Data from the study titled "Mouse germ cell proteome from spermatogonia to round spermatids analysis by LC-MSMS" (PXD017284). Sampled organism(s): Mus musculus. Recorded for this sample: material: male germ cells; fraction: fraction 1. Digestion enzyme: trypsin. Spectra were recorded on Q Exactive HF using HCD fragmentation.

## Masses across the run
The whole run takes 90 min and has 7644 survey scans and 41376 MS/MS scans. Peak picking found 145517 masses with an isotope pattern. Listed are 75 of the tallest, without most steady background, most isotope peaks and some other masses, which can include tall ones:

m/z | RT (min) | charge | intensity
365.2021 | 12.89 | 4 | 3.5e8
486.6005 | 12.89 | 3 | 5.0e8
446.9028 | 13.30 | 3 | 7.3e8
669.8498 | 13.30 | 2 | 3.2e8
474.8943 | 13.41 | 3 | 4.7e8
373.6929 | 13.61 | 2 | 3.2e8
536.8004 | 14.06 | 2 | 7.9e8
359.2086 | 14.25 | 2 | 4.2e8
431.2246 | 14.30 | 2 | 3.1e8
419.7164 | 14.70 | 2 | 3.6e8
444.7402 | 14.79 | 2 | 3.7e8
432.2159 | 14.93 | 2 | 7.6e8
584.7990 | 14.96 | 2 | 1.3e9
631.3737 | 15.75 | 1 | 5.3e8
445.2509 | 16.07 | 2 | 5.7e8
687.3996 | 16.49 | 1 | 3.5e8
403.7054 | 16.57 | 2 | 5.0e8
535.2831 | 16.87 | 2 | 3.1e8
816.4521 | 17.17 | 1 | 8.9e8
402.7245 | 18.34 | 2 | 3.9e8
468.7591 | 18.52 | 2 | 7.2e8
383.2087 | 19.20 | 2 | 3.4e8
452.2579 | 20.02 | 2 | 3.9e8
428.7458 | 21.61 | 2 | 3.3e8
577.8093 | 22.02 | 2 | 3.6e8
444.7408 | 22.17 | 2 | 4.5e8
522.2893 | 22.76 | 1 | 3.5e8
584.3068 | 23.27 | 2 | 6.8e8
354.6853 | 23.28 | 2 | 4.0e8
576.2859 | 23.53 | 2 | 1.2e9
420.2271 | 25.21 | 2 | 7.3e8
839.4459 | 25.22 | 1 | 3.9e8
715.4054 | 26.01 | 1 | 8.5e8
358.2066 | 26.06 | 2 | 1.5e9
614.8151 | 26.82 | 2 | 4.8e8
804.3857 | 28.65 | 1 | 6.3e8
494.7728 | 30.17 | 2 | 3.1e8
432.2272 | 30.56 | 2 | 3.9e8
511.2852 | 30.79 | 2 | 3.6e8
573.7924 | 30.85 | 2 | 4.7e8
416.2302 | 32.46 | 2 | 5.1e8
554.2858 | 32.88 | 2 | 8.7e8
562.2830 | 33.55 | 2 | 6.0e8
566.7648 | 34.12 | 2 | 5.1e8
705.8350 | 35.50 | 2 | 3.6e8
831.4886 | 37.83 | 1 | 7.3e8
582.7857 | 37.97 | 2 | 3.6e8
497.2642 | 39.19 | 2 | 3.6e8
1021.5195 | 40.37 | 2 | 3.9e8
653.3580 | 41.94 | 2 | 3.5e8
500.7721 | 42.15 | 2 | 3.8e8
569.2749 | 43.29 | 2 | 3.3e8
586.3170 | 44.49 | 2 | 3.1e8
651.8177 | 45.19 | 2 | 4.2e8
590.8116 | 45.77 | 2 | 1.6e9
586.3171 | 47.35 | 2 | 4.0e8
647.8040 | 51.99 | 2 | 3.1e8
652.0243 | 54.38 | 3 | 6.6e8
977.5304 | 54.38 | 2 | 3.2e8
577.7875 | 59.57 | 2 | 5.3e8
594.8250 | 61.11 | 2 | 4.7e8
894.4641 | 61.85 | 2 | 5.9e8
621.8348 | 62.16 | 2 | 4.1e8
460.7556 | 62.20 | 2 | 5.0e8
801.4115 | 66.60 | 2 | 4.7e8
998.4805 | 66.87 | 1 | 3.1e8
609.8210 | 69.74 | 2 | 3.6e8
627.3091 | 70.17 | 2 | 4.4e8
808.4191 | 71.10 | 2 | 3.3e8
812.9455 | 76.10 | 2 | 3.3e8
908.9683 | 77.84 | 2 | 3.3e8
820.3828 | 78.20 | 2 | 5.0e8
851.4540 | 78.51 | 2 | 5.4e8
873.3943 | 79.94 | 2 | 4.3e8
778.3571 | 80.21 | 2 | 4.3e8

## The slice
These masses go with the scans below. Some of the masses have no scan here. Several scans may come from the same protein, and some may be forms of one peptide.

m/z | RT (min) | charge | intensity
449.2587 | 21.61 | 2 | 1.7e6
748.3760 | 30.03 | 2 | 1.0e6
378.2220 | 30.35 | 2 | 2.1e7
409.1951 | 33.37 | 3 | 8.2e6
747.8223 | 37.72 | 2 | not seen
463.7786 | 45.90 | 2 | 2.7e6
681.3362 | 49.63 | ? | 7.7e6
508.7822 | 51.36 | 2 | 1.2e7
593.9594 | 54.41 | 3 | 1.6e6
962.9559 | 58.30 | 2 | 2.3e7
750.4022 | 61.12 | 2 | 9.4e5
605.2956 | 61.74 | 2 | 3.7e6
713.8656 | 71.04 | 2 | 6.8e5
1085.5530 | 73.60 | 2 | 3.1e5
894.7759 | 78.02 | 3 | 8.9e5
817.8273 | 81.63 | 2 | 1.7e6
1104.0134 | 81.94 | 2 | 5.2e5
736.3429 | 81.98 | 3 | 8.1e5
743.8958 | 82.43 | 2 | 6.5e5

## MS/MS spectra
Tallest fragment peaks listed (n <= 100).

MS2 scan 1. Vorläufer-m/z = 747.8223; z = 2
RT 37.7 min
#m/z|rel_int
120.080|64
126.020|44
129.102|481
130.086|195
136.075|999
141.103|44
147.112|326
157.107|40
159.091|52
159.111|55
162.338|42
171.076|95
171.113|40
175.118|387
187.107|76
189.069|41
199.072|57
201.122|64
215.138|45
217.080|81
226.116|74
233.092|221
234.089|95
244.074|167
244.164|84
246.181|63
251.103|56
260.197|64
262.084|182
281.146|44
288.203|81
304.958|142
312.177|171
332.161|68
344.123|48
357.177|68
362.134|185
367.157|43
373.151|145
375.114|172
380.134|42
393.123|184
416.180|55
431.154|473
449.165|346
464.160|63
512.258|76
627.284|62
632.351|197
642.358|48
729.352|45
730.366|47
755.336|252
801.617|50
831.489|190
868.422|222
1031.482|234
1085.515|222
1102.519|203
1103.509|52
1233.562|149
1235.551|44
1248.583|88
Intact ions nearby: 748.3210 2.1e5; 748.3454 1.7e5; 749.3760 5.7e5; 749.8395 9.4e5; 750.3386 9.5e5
Matched peaks: {"y1 +R": 175.118, "y2 +H": 312.177, "y4 +AE": 512.258, "y5 +D": 627.284, "y6 +Q": 755.336, "y7 +I": 868.422, "y8 +Y": 1031.482, "y9 +A": 1102.519, "y10 +M": 1233.562, "b2 +C[Carbamidomethyl]T": 262.084, "b3 +M": 393.123, "b4 +A": 464.160, "y1-H2O": 157.107, "b2-H2O": 244.074, "b3-H2O": 375.114, "a2": 234.089, "int(TM)": 233.092, "int(IQD)": 357.177, "Imm-Y": 136.075}
Best match: C[Carbamidomethyl]TMAYIQDAEHR
ID confidence: 99%
Source protein: Alpha-mannosidase 2 (Man2a1, P27046)

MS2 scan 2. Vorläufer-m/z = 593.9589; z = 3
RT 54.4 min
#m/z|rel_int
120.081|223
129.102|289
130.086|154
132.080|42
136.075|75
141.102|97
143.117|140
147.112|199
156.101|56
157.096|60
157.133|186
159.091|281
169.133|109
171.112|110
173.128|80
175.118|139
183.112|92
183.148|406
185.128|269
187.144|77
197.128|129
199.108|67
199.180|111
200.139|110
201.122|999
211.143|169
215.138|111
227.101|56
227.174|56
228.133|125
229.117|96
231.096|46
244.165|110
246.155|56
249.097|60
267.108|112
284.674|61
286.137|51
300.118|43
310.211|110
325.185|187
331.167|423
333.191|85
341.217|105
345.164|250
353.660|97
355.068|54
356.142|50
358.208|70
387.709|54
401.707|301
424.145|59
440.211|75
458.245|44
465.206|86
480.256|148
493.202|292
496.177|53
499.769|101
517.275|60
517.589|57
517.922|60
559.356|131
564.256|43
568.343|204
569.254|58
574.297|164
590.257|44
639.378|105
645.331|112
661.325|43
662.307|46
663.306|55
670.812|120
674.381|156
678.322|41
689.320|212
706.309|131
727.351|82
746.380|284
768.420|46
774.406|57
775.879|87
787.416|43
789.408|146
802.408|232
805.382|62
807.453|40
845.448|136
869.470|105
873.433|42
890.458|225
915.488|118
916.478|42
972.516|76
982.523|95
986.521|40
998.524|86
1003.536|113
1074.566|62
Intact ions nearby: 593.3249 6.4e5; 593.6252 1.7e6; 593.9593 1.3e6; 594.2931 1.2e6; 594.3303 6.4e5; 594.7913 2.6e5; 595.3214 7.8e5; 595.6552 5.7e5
Matched peaks: {"y1 +K": 147.112, "y2 +W": 333.191, "y4 +PS": 517.275, "y5 +G": 574.297, "y6 +A": 645.331, "y7 +T": 746.380, "y8 +V": 845.448, "y12^2+": 670.812, "y13^2+ +I": 727.351, "y14^2+ +P": 775.879, "y14^3+": 517.589, "b2 +DL": 229.117, "y1-H2O": 129.102, "y1-NH3": 130.086, "a2": 201.122, "int(PIN)": 325.185, "int(PIND)": 440.211, "int(NDEH)": 496.177, "int(PINDE)": 569.254, "int(PINDEH)": 706.309, "Imm-W": 159.091, "y14^3+ 13C": 517.922}
Best match: DLPINDEHVTAGPSWK picked at isotope +1
ID confidence: 99%
Source protein: Cyclin-A2 (Ccna2, P51943)

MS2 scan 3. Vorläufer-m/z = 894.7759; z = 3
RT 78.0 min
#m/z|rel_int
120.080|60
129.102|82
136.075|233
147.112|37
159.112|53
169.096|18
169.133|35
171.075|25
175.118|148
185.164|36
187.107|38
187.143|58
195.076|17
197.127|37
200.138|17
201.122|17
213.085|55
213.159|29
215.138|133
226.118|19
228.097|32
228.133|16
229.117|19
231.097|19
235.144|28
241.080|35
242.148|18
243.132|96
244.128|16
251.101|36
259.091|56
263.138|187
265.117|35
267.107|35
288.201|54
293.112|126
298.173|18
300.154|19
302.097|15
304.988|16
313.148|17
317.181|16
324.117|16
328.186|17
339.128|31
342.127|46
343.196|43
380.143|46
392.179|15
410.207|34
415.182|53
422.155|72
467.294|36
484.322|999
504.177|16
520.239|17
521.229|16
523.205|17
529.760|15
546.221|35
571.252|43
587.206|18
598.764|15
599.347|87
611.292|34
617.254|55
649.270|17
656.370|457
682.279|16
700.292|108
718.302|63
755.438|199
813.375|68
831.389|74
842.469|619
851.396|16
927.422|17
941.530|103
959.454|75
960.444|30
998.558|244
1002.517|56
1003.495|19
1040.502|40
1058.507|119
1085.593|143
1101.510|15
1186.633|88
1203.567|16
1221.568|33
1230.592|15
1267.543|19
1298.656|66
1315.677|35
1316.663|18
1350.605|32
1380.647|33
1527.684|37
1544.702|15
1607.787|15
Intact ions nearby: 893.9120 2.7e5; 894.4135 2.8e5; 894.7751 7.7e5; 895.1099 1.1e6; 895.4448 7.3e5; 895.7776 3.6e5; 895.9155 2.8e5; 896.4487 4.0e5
Matched peaks: nothing assigned
Best match: unknown

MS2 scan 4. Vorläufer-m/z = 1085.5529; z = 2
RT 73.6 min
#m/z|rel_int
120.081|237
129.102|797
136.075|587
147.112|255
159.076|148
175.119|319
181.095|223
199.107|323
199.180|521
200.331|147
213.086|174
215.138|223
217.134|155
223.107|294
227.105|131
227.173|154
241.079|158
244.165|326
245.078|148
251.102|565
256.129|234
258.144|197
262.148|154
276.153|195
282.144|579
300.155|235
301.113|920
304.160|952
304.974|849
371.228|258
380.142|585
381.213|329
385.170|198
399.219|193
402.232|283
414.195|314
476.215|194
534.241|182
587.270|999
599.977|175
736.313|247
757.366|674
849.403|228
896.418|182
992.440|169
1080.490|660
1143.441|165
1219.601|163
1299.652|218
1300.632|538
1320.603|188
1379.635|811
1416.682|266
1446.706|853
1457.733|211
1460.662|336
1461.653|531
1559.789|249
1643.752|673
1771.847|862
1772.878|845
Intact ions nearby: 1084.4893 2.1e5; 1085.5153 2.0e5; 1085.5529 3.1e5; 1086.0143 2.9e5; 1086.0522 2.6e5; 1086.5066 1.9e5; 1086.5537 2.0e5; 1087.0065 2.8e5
Matched peaks: {"y1 +R": 175.119, "y2 +E": 304.160, "y5 +GPE": 587.270, "y8 +PPD": 896.418, "y10 +PS": 1080.490, "y14": 1446.706, "y15 +L": 1559.789, "b2 +TP": 199.107, "b3 +T": 300.155, "b4 +V": 399.219, "b2-H2O": 181.095, "b3-H2O": 282.144, "b4-H2O": 381.213, "a4": 371.228}
Best match: TPTVPDLPGVLPSPPDGPEER
ID confidence: 99%
Source protein: Protein MTSS 1 (Mtss1, Q8R1S4)

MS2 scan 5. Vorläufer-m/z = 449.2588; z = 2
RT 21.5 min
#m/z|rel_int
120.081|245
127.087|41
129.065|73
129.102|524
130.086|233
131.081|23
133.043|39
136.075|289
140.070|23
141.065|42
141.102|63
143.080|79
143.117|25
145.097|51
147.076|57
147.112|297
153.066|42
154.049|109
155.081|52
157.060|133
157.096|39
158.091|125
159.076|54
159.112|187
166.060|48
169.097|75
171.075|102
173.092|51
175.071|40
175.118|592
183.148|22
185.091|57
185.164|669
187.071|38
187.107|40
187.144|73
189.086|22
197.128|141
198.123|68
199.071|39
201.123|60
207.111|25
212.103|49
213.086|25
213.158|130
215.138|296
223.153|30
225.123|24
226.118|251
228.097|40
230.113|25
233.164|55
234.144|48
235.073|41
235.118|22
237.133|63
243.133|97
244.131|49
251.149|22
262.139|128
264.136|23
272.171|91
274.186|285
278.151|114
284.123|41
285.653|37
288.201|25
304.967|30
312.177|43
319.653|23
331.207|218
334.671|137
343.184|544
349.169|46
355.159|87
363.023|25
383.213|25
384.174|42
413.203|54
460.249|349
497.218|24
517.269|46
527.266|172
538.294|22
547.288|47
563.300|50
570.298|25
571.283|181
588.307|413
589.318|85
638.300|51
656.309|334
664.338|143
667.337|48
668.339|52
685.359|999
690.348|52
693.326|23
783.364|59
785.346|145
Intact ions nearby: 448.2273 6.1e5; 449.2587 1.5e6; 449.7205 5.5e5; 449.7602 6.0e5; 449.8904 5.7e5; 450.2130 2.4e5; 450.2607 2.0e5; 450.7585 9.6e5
Matched peaks: {"y1 +R": 175.118, "y2 +V": 274.186, "y3 +G": 331.207, "y4 +E": 460.249, "y5 +Q": 588.307, "y6 +P": 685.359, "y6^2+": 343.184, "b2 +LV": 213.158, "y1-NH3": 158.091, "y5-H2O": 570.298, "y5-NH3": 571.283, "y5-H2O^2+": 285.653, "y6-NH3": 668.339, "y6-NH3^2+": 334.671, "a2": 185.164, "int(GV-CO)": 129.102, "int(GV)": 157.096, "int(EG-CO)": 159.076, "int(EG)": 187.071, "int(VP)": 197.128, "int(PQ-CO)": 198.123, "int(PQ)": 226.118, "int(PQE)": 355.159}
Best match: LVPQEGVR
ID confidence: 99%
Source protein: FHF complex subunit HOOK-interacting protein 1B (Fhip1b, Q3U2I3)

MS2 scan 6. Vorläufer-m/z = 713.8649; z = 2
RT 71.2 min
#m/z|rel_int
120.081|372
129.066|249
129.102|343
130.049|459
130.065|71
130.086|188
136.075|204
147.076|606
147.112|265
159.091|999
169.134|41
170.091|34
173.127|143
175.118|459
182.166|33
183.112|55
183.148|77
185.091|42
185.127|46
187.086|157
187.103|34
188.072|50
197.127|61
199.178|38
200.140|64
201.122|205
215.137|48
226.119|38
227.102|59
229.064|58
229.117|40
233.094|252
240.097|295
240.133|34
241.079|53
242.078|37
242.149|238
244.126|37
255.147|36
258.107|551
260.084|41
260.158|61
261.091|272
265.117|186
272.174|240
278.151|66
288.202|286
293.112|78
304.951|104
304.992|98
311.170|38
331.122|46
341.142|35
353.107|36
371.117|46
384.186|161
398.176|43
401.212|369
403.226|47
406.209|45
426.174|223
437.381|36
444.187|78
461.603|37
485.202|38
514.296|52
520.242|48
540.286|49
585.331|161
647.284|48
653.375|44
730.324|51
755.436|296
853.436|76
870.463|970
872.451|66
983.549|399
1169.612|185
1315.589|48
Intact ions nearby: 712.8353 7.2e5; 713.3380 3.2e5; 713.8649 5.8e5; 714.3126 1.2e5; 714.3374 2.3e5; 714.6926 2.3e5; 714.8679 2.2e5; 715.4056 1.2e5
Matched peaks: {"y1 +R": 175.118, "y2 +P": 272.174, "y4 +EL": 514.296, "y7 +RAE": 870.463, "y10 +LAD": 1169.612, "b2 +QE": 258.107, "y2-NH3": 255.147, "y7-NH3": 853.436, "b2-H2O": 240.097, "b2-NH3": 241.079, "b7-NH3^2+": 384.186}
Best match: QELADRAEELPR
ID confidence: 85%
Other candidates: something else (prob. 15%)
Source protein: Spectrin beta chain (Sptbn4, Q8VIE5)

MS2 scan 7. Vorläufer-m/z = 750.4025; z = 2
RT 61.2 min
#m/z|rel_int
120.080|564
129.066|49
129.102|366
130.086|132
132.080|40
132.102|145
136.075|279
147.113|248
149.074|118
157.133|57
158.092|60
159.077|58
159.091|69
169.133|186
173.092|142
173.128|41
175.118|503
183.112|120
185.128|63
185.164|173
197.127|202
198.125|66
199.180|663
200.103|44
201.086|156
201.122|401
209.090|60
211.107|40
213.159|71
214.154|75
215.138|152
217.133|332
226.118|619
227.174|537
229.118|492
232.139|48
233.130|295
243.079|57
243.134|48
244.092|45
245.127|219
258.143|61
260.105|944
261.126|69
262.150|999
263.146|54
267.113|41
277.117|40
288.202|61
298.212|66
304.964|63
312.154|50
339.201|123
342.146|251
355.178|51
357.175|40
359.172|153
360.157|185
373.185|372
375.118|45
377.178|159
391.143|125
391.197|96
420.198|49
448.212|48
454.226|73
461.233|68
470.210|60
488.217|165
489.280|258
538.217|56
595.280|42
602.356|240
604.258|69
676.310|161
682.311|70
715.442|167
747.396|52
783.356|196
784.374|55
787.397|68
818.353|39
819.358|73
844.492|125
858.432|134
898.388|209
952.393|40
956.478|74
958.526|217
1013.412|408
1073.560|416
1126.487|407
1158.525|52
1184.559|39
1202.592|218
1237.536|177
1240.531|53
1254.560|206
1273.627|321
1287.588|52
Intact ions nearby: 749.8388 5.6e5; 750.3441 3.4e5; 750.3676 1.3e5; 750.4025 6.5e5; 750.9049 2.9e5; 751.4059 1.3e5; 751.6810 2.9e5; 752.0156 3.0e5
Matched peaks: {"y1 +R": 175.118, "y2 +I": 288.202, "y4 +SN": 489.280, "y5 +I": 602.356, "y6 +I": 715.442, "y7 +E": 844.492, "y8 +N": 958.526, "y9 +N[Deamidated]": 1073.560, "y10 +E": 1202.592, "y11 +A": 1273.627, "b2 +LL": 227.174, "b3 +A": 298.212, "y1-NH3": 158.092, "a2": 199.180, "int(NEI)": 357.175}
Best match: LLAEN[Deamidated]NEIISNIR
ID confidence: 98%
Source protein: Alpha-mannosidase 2 (Man2a1, P27046)

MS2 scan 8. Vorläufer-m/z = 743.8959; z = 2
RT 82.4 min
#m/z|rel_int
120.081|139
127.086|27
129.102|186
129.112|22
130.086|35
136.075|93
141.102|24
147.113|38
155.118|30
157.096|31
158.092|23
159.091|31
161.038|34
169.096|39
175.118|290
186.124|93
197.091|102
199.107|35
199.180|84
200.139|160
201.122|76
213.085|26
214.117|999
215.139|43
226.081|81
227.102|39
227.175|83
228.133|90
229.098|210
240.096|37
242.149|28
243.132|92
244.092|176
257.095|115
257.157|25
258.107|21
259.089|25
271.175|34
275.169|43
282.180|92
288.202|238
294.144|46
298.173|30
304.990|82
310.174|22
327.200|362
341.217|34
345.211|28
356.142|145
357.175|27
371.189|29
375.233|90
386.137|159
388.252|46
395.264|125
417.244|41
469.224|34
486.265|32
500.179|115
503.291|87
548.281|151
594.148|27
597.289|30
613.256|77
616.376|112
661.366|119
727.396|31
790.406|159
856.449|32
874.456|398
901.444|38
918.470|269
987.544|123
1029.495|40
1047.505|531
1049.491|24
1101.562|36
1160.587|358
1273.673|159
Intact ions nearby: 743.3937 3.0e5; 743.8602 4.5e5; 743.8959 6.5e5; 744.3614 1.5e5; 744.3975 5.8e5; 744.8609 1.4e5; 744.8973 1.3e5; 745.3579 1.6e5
Matched peaks: {"y1 +R": 175.118, "y2 +L": 288.202, "y3 +E": 417.244, "y4 +M": 548.281, "y5 +L": 661.366, "y6 +E": 790.406, "y7 +Q": 918.470, "y8 +E": 1047.505, "y9 +L": 1160.587, "y10 +L": 1273.673, "b2 +VN": 214.117, "b3 +L": 327.200, "y1-NH3": 158.092, "y2-NH3": 271.175, "y7-NH3": 901.444, "y8-H2O": 1029.495, "b2-NH3": 197.091, "b3-NH3": 310.174, "a2": 186.124, "int(LL-CO)": 199.180, "int(NL-CO)": 200.139, "int(LE-CO)": 215.139, "int(LL)": 227.175, "int(NL)": 228.133, "int(EQ-H2O)": 240.096, "int(LE)": 243.132, "int(EQ)": 258.107, "int(NLL)": 341.217, "int(LEQ)": 371.189, "Imm-R": 129.112}
Best match: VNLLEQELMELR
ID confidence: 99%
Source protein: Leucine zipper putative tumor suppressor 1 (Lzts1, P60853)

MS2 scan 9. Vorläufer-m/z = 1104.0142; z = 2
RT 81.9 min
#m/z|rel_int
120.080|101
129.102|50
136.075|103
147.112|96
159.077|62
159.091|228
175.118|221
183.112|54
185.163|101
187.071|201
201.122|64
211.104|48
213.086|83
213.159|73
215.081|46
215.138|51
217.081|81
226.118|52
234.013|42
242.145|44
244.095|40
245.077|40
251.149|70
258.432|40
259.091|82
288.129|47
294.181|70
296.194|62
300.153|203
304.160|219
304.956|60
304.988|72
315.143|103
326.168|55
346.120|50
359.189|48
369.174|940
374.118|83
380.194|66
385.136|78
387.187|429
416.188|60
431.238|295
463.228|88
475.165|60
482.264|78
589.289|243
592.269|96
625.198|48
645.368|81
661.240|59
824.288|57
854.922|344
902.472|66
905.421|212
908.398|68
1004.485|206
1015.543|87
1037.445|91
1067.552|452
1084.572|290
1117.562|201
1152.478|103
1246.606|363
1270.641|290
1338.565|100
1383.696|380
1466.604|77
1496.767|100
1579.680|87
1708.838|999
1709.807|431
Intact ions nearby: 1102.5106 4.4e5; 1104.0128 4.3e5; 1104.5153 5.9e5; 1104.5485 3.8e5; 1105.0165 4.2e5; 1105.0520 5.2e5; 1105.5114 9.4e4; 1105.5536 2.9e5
Matched peaks: {"y1 +R": 175.118, "y2 +E": 304.160, "y5 +GVE": 589.289, "y8 +FGD": 908.398, "y9 +E": 1037.445, "y10 +D": 1152.478, "y11 +W": 1338.565, "y12 +Q": 1466.604, "y13 +L": 1579.680, "b2 +VL": 213.159, "b3-H2O": 296.194, "b4-H2O": 482.264, "a2": 185.163, "Imm-F": 120.080, "Imm-W": 159.091}
Best match: VLTWQLQWDEFGDGVEER
ID confidence: 99%
Source protein: FHF complex subunit HOOK-interacting protein 1B (Fhip1b, Q3U2I3)
Likely also present: ADLSIPDLHEIVTEELEER (2+, m/z 1104.55): b2 187.071, b3 300.153, b4 387.187, y7 905.421, y8 1004.485, y9 1117.562, y10 1246.606

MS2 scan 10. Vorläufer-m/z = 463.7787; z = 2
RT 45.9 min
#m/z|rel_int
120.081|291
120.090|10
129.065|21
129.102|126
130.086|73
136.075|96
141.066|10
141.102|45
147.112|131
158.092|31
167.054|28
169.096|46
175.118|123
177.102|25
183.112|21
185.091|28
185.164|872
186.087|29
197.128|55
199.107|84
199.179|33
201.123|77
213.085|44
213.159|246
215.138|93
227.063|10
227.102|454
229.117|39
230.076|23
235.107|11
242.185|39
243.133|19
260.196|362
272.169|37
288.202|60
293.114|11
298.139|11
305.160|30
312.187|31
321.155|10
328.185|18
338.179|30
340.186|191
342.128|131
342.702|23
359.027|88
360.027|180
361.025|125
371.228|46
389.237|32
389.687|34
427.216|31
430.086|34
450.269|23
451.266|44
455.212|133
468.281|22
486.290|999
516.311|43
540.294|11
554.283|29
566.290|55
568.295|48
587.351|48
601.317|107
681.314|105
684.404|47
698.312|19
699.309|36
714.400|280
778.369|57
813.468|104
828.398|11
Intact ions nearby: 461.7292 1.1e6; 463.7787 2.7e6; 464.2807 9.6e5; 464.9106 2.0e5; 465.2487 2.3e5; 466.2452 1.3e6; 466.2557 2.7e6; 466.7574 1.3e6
Matched peaks: {"y1 +K": 147.112, "y2 +I": 260.196, "y3 +E": 389.237, "y4 +P": 486.290, "y5 +D": 601.317, "y6 +I": 714.400, "y7 +V": 813.468, "b2 +IV": 213.159, "y1-H2O": 129.102, "y1-NH3": 130.086, "y2-H2O": 242.185, "y3-H2O": 371.228, "y4-H2O": 468.281, "a2": 185.164, "int(DP-CO)": 185.091, "int(PE-CO)": 199.107, "int(ID-CO)": 201.123, "int(DP)": 213.085, "int(EI-CO)": 215.138, "int(PE)": 227.102, "int(ID)": 229.117, "int(EI)": 243.133, "int(VID)": 328.185, "int(PEI)": 340.186, "int(DPE)": 342.128, "int(IDPE)": 455.212}
Best match: IVIDPEIK
ID confidence: 99%
Source protein: MAX gene-associated protein (Mga, A2AWL7)

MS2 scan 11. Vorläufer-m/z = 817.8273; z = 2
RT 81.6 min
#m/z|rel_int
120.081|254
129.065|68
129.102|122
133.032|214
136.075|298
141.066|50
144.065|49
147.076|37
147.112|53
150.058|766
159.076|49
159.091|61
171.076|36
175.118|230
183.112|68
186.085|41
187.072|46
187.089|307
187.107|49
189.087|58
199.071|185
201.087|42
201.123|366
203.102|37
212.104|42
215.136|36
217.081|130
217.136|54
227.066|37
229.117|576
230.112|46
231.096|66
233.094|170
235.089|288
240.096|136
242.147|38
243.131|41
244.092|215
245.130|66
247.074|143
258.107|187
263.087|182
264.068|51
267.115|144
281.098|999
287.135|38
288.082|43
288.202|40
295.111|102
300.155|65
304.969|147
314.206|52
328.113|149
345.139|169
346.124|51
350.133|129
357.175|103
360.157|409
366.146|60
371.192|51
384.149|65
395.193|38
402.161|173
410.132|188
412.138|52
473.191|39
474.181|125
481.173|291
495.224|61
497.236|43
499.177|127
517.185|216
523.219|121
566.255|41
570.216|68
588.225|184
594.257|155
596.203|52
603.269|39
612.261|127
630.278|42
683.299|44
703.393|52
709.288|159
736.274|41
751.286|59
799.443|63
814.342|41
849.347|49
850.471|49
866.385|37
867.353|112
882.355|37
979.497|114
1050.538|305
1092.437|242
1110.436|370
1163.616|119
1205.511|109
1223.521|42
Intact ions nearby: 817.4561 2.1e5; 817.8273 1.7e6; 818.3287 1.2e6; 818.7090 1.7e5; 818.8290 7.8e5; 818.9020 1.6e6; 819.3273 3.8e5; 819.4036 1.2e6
Matched peaks: {"y1 +M": 150.058, "y2 +M": 281.098, "y3 +M": 412.138, "b2 +ID": 229.117, "b3 +M": 360.157, "b4 +Y": 523.219, "b5 +A": 594.257, "b6 +D": 709.288, "b8 +GT": 867.353, "b10 +QD": 1110.436, "b11 +L": 1223.521, "y2-H2O": 263.087, "y6-NH3": 751.286, "b8-H2O": 849.347, "b11-H2O": 1205.511, "a2": 201.123, "a4": 495.224, "int(ADG)": 244.092, "int(GTQ)": 287.135, "int(TQD)": 345.139, "int(YAD)": 350.133, "int(QDL)": 357.175, "int(MYA)": 366.146, "int(DGTQ)": 402.161, "int(DMYA)": 481.173, "Imm-Y": 136.075}
Best match: IDMYADGTQDLMMM
ID confidence: 99%
Source protein: Glutathione S-transferase A4 (Gsta4, P24472)

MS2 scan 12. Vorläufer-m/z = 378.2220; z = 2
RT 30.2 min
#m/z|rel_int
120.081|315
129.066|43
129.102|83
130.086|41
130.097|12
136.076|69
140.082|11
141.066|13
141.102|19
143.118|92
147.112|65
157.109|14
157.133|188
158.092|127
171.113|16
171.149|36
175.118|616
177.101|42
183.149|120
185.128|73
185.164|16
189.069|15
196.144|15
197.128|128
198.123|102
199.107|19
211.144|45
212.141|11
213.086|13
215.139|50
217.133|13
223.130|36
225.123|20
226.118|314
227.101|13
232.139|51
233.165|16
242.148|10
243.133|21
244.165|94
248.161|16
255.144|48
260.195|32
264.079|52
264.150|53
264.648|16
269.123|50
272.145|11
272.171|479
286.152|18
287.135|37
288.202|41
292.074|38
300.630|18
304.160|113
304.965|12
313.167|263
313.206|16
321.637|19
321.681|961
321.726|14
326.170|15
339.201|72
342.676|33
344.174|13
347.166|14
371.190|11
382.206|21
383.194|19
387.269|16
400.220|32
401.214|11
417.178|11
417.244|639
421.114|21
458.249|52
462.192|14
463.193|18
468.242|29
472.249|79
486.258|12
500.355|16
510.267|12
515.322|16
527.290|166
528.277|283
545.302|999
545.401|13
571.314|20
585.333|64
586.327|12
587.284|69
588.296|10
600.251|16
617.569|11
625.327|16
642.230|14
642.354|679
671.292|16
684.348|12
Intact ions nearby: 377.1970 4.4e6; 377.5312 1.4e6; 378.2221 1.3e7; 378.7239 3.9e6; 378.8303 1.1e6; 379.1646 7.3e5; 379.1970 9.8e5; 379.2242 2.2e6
Matched peaks: nothing assigned
Best match: not identified

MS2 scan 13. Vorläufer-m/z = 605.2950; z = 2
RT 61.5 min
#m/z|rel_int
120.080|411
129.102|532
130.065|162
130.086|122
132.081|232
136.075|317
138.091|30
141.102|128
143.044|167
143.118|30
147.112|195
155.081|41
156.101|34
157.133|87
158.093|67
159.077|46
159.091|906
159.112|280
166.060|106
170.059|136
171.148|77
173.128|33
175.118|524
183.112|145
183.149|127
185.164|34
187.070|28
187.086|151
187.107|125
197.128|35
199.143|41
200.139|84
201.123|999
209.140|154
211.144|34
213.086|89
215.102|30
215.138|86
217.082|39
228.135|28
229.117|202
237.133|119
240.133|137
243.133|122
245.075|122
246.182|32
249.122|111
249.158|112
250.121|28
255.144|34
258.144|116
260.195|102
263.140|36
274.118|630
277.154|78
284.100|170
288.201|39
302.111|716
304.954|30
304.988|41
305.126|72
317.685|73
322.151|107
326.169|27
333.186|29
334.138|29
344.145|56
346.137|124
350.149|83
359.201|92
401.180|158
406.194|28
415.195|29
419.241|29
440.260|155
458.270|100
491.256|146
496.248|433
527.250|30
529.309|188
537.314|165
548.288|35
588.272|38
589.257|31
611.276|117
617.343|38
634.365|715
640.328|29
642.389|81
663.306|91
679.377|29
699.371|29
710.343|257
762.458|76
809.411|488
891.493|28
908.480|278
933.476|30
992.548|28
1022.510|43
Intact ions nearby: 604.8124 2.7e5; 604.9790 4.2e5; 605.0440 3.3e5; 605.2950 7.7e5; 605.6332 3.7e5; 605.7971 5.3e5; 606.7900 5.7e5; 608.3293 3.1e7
Matched peaks: {"y1 +R": 175.118, "y3 +GT": 333.186, "y4 +Y": 496.248, "y5 +D": 611.276, "y6 +V": 710.343, "y7 +V": 809.411, "y8 +V": 908.480, "b2 +DW": 302.111, "b3 +V": 401.180, "y1-NH3": 158.093, "b2-H2O": 284.100, "a2": 274.118, "Imm-Y": 136.075, "Imm-W": 159.091}
Best match: DWVVVDYGTR
ID confidence: 99%
Source protein: Alpha-mannosidase 2 (Man2a1, P27046)
Likely also present: DLWYLETEKPPPPAR (3+, m/z 604.65): b2 229.117, b3 415.195, y4 440.260, y5 537.314, y6 634.365, y7 762.458, y9 992.548

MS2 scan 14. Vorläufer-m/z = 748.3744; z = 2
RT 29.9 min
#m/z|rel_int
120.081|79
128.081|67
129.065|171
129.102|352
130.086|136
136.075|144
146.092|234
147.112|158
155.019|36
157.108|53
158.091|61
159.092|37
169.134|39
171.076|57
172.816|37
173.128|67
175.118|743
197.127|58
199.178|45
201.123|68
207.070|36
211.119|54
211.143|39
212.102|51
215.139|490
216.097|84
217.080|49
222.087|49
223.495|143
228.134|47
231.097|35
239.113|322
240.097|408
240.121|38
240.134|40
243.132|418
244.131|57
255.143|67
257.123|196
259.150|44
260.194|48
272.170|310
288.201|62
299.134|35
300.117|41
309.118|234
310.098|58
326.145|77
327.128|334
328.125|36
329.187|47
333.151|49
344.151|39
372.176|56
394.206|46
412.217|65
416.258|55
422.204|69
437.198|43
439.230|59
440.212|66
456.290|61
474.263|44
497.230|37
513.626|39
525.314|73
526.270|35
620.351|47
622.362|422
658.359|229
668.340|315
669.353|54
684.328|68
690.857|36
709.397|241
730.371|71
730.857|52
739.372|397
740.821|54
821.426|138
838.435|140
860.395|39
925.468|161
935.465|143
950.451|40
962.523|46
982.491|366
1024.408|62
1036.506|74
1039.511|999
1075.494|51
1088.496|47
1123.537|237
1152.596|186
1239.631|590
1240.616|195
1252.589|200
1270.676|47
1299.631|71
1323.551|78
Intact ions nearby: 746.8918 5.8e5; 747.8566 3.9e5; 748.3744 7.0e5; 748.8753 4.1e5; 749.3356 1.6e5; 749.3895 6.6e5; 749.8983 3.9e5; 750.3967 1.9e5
Matched peaks: {"y1 +R": 175.118, "y2 +P": 272.170, "y5 +GPV": 525.314, "y6 +P": 622.362, "y7 +S": 709.397, "y8 +E": 838.435, "y9 +S": 925.468, "y10 +G": 982.491, "y11 +G": 1039.511, "y12 +L": 1152.596, "y13 +S": 1239.631, "b2 +QQ": 257.123, "b3 +S": 344.151, "y1-H2O": 157.108, "y1-NH3": 158.091, "y2-NH3": 255.143, "b2-H2O": 239.113, "b2-NH3": 240.097, "b3-H2O": 326.145, "b3-NH3": 327.128, "b4-H2O": 439.230, "b4-NH3": 440.212, "b5-NH3": 497.230, "precursor-H2O^2+": 739.372, "int(PV-CO)": 169.134, "int(SL-CO)": 173.128, "int(PV)": 197.127, "int(SL)": 201.123, "int(QS)": 216.097, "int(SE)": 217.080, "int(LGG)": 228.134}
Best match: QQSLGGSESPGPVPR
ID confidence: 99%
Source protein: FHF complex subunit HOOK-interacting protein 1B (Fhip1b, Q3U2I3)

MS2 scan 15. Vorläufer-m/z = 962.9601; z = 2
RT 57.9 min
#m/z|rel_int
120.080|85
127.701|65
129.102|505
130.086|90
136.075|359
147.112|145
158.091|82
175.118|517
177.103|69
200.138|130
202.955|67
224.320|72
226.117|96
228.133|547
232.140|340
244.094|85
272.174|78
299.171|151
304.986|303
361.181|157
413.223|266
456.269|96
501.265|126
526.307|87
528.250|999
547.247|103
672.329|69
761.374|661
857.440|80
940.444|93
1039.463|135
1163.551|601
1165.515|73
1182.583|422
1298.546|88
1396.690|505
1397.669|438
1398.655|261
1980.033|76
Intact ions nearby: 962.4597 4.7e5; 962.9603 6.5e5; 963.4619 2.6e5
Matched peaks: {"y1 +R": 175.118, "y2 +G": 232.140, "y3 +E": 361.181, "y5 +GE": 547.247, "y7 +TL": 761.374, "y9 +YD": 1039.463, "b4": 413.223, "b5 +D": 528.250, "b10": 1163.551, "y1-NH3": 158.091, "Imm-F": 120.080, "Imm-Y": 136.075}
Best match: AANRDPLFYDTLGEEGR picked at isotope +1
ID confidence: 99%
Source protein: MAX gene-associated protein (Mga, A2AWL7)

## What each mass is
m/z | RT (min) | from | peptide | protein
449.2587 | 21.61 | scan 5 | LVPQEGVR | Fhip1b
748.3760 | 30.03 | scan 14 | QQSLGGSESPGPVPR | Fhip1b
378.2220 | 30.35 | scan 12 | unassigned | -
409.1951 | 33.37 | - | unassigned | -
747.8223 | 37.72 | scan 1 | C[Carbamidomethyl]TMAYIQDAEHR | Man2a1
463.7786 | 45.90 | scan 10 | IVIDPEIK | Mga
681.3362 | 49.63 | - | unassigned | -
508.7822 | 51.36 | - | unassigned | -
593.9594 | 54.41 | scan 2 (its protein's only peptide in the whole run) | DLPINDEHVTAGPSWK picked at isotope +1 | Ccna2 (rests on one peptide)
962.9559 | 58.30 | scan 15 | AANRDPLFYDTLGEEGR picked at isotope +1 | Mga
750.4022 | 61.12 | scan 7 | LLAEN[Deamidated]NEIISNIR | Man2a1
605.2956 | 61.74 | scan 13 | DWVVVDYGTR | Man2a1
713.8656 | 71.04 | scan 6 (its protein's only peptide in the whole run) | QELADRAEELPR | Sptbn4 (rests on one peptide)
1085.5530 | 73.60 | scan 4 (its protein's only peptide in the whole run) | TPTVPDLPGVLPSPPDGPEER | Mtss1 (rests on one peptide)
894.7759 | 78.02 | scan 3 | unassigned | -
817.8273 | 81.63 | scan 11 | IDMYADGTQDLMMM | Gsta4
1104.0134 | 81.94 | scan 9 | VLTWQLQWDEFGDGVEER | Fhip1b
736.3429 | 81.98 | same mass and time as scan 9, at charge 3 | VLTWQLQWDEFGDGVEER | Fhip1b
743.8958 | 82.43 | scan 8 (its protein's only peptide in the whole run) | VNLLEQELMELR | Lzts1 (rests on one peptide)

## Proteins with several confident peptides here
- Scans 1, 7 and 13: 3 peptides of Alpha-mannosidase 2 (Man2a1, P27046). These scans cover residues 61-73, 577-586 and 921-932 of its 1150 residues.
- Scans 5, 9 and 14: 3 peptides of FHF complex subunit HOOK-interacting protein 1B (Fhip1b, Q3U2I3). These scans cover residues 109-126, 508-522 and 655-662 of its 975 residues.
- Scans 10 and 15: 2 peptides of MAX gene-associated protein (Mga, A2AWL7). These scans cover residues 1100-1116 and 2867-2874 of its 3003 residues.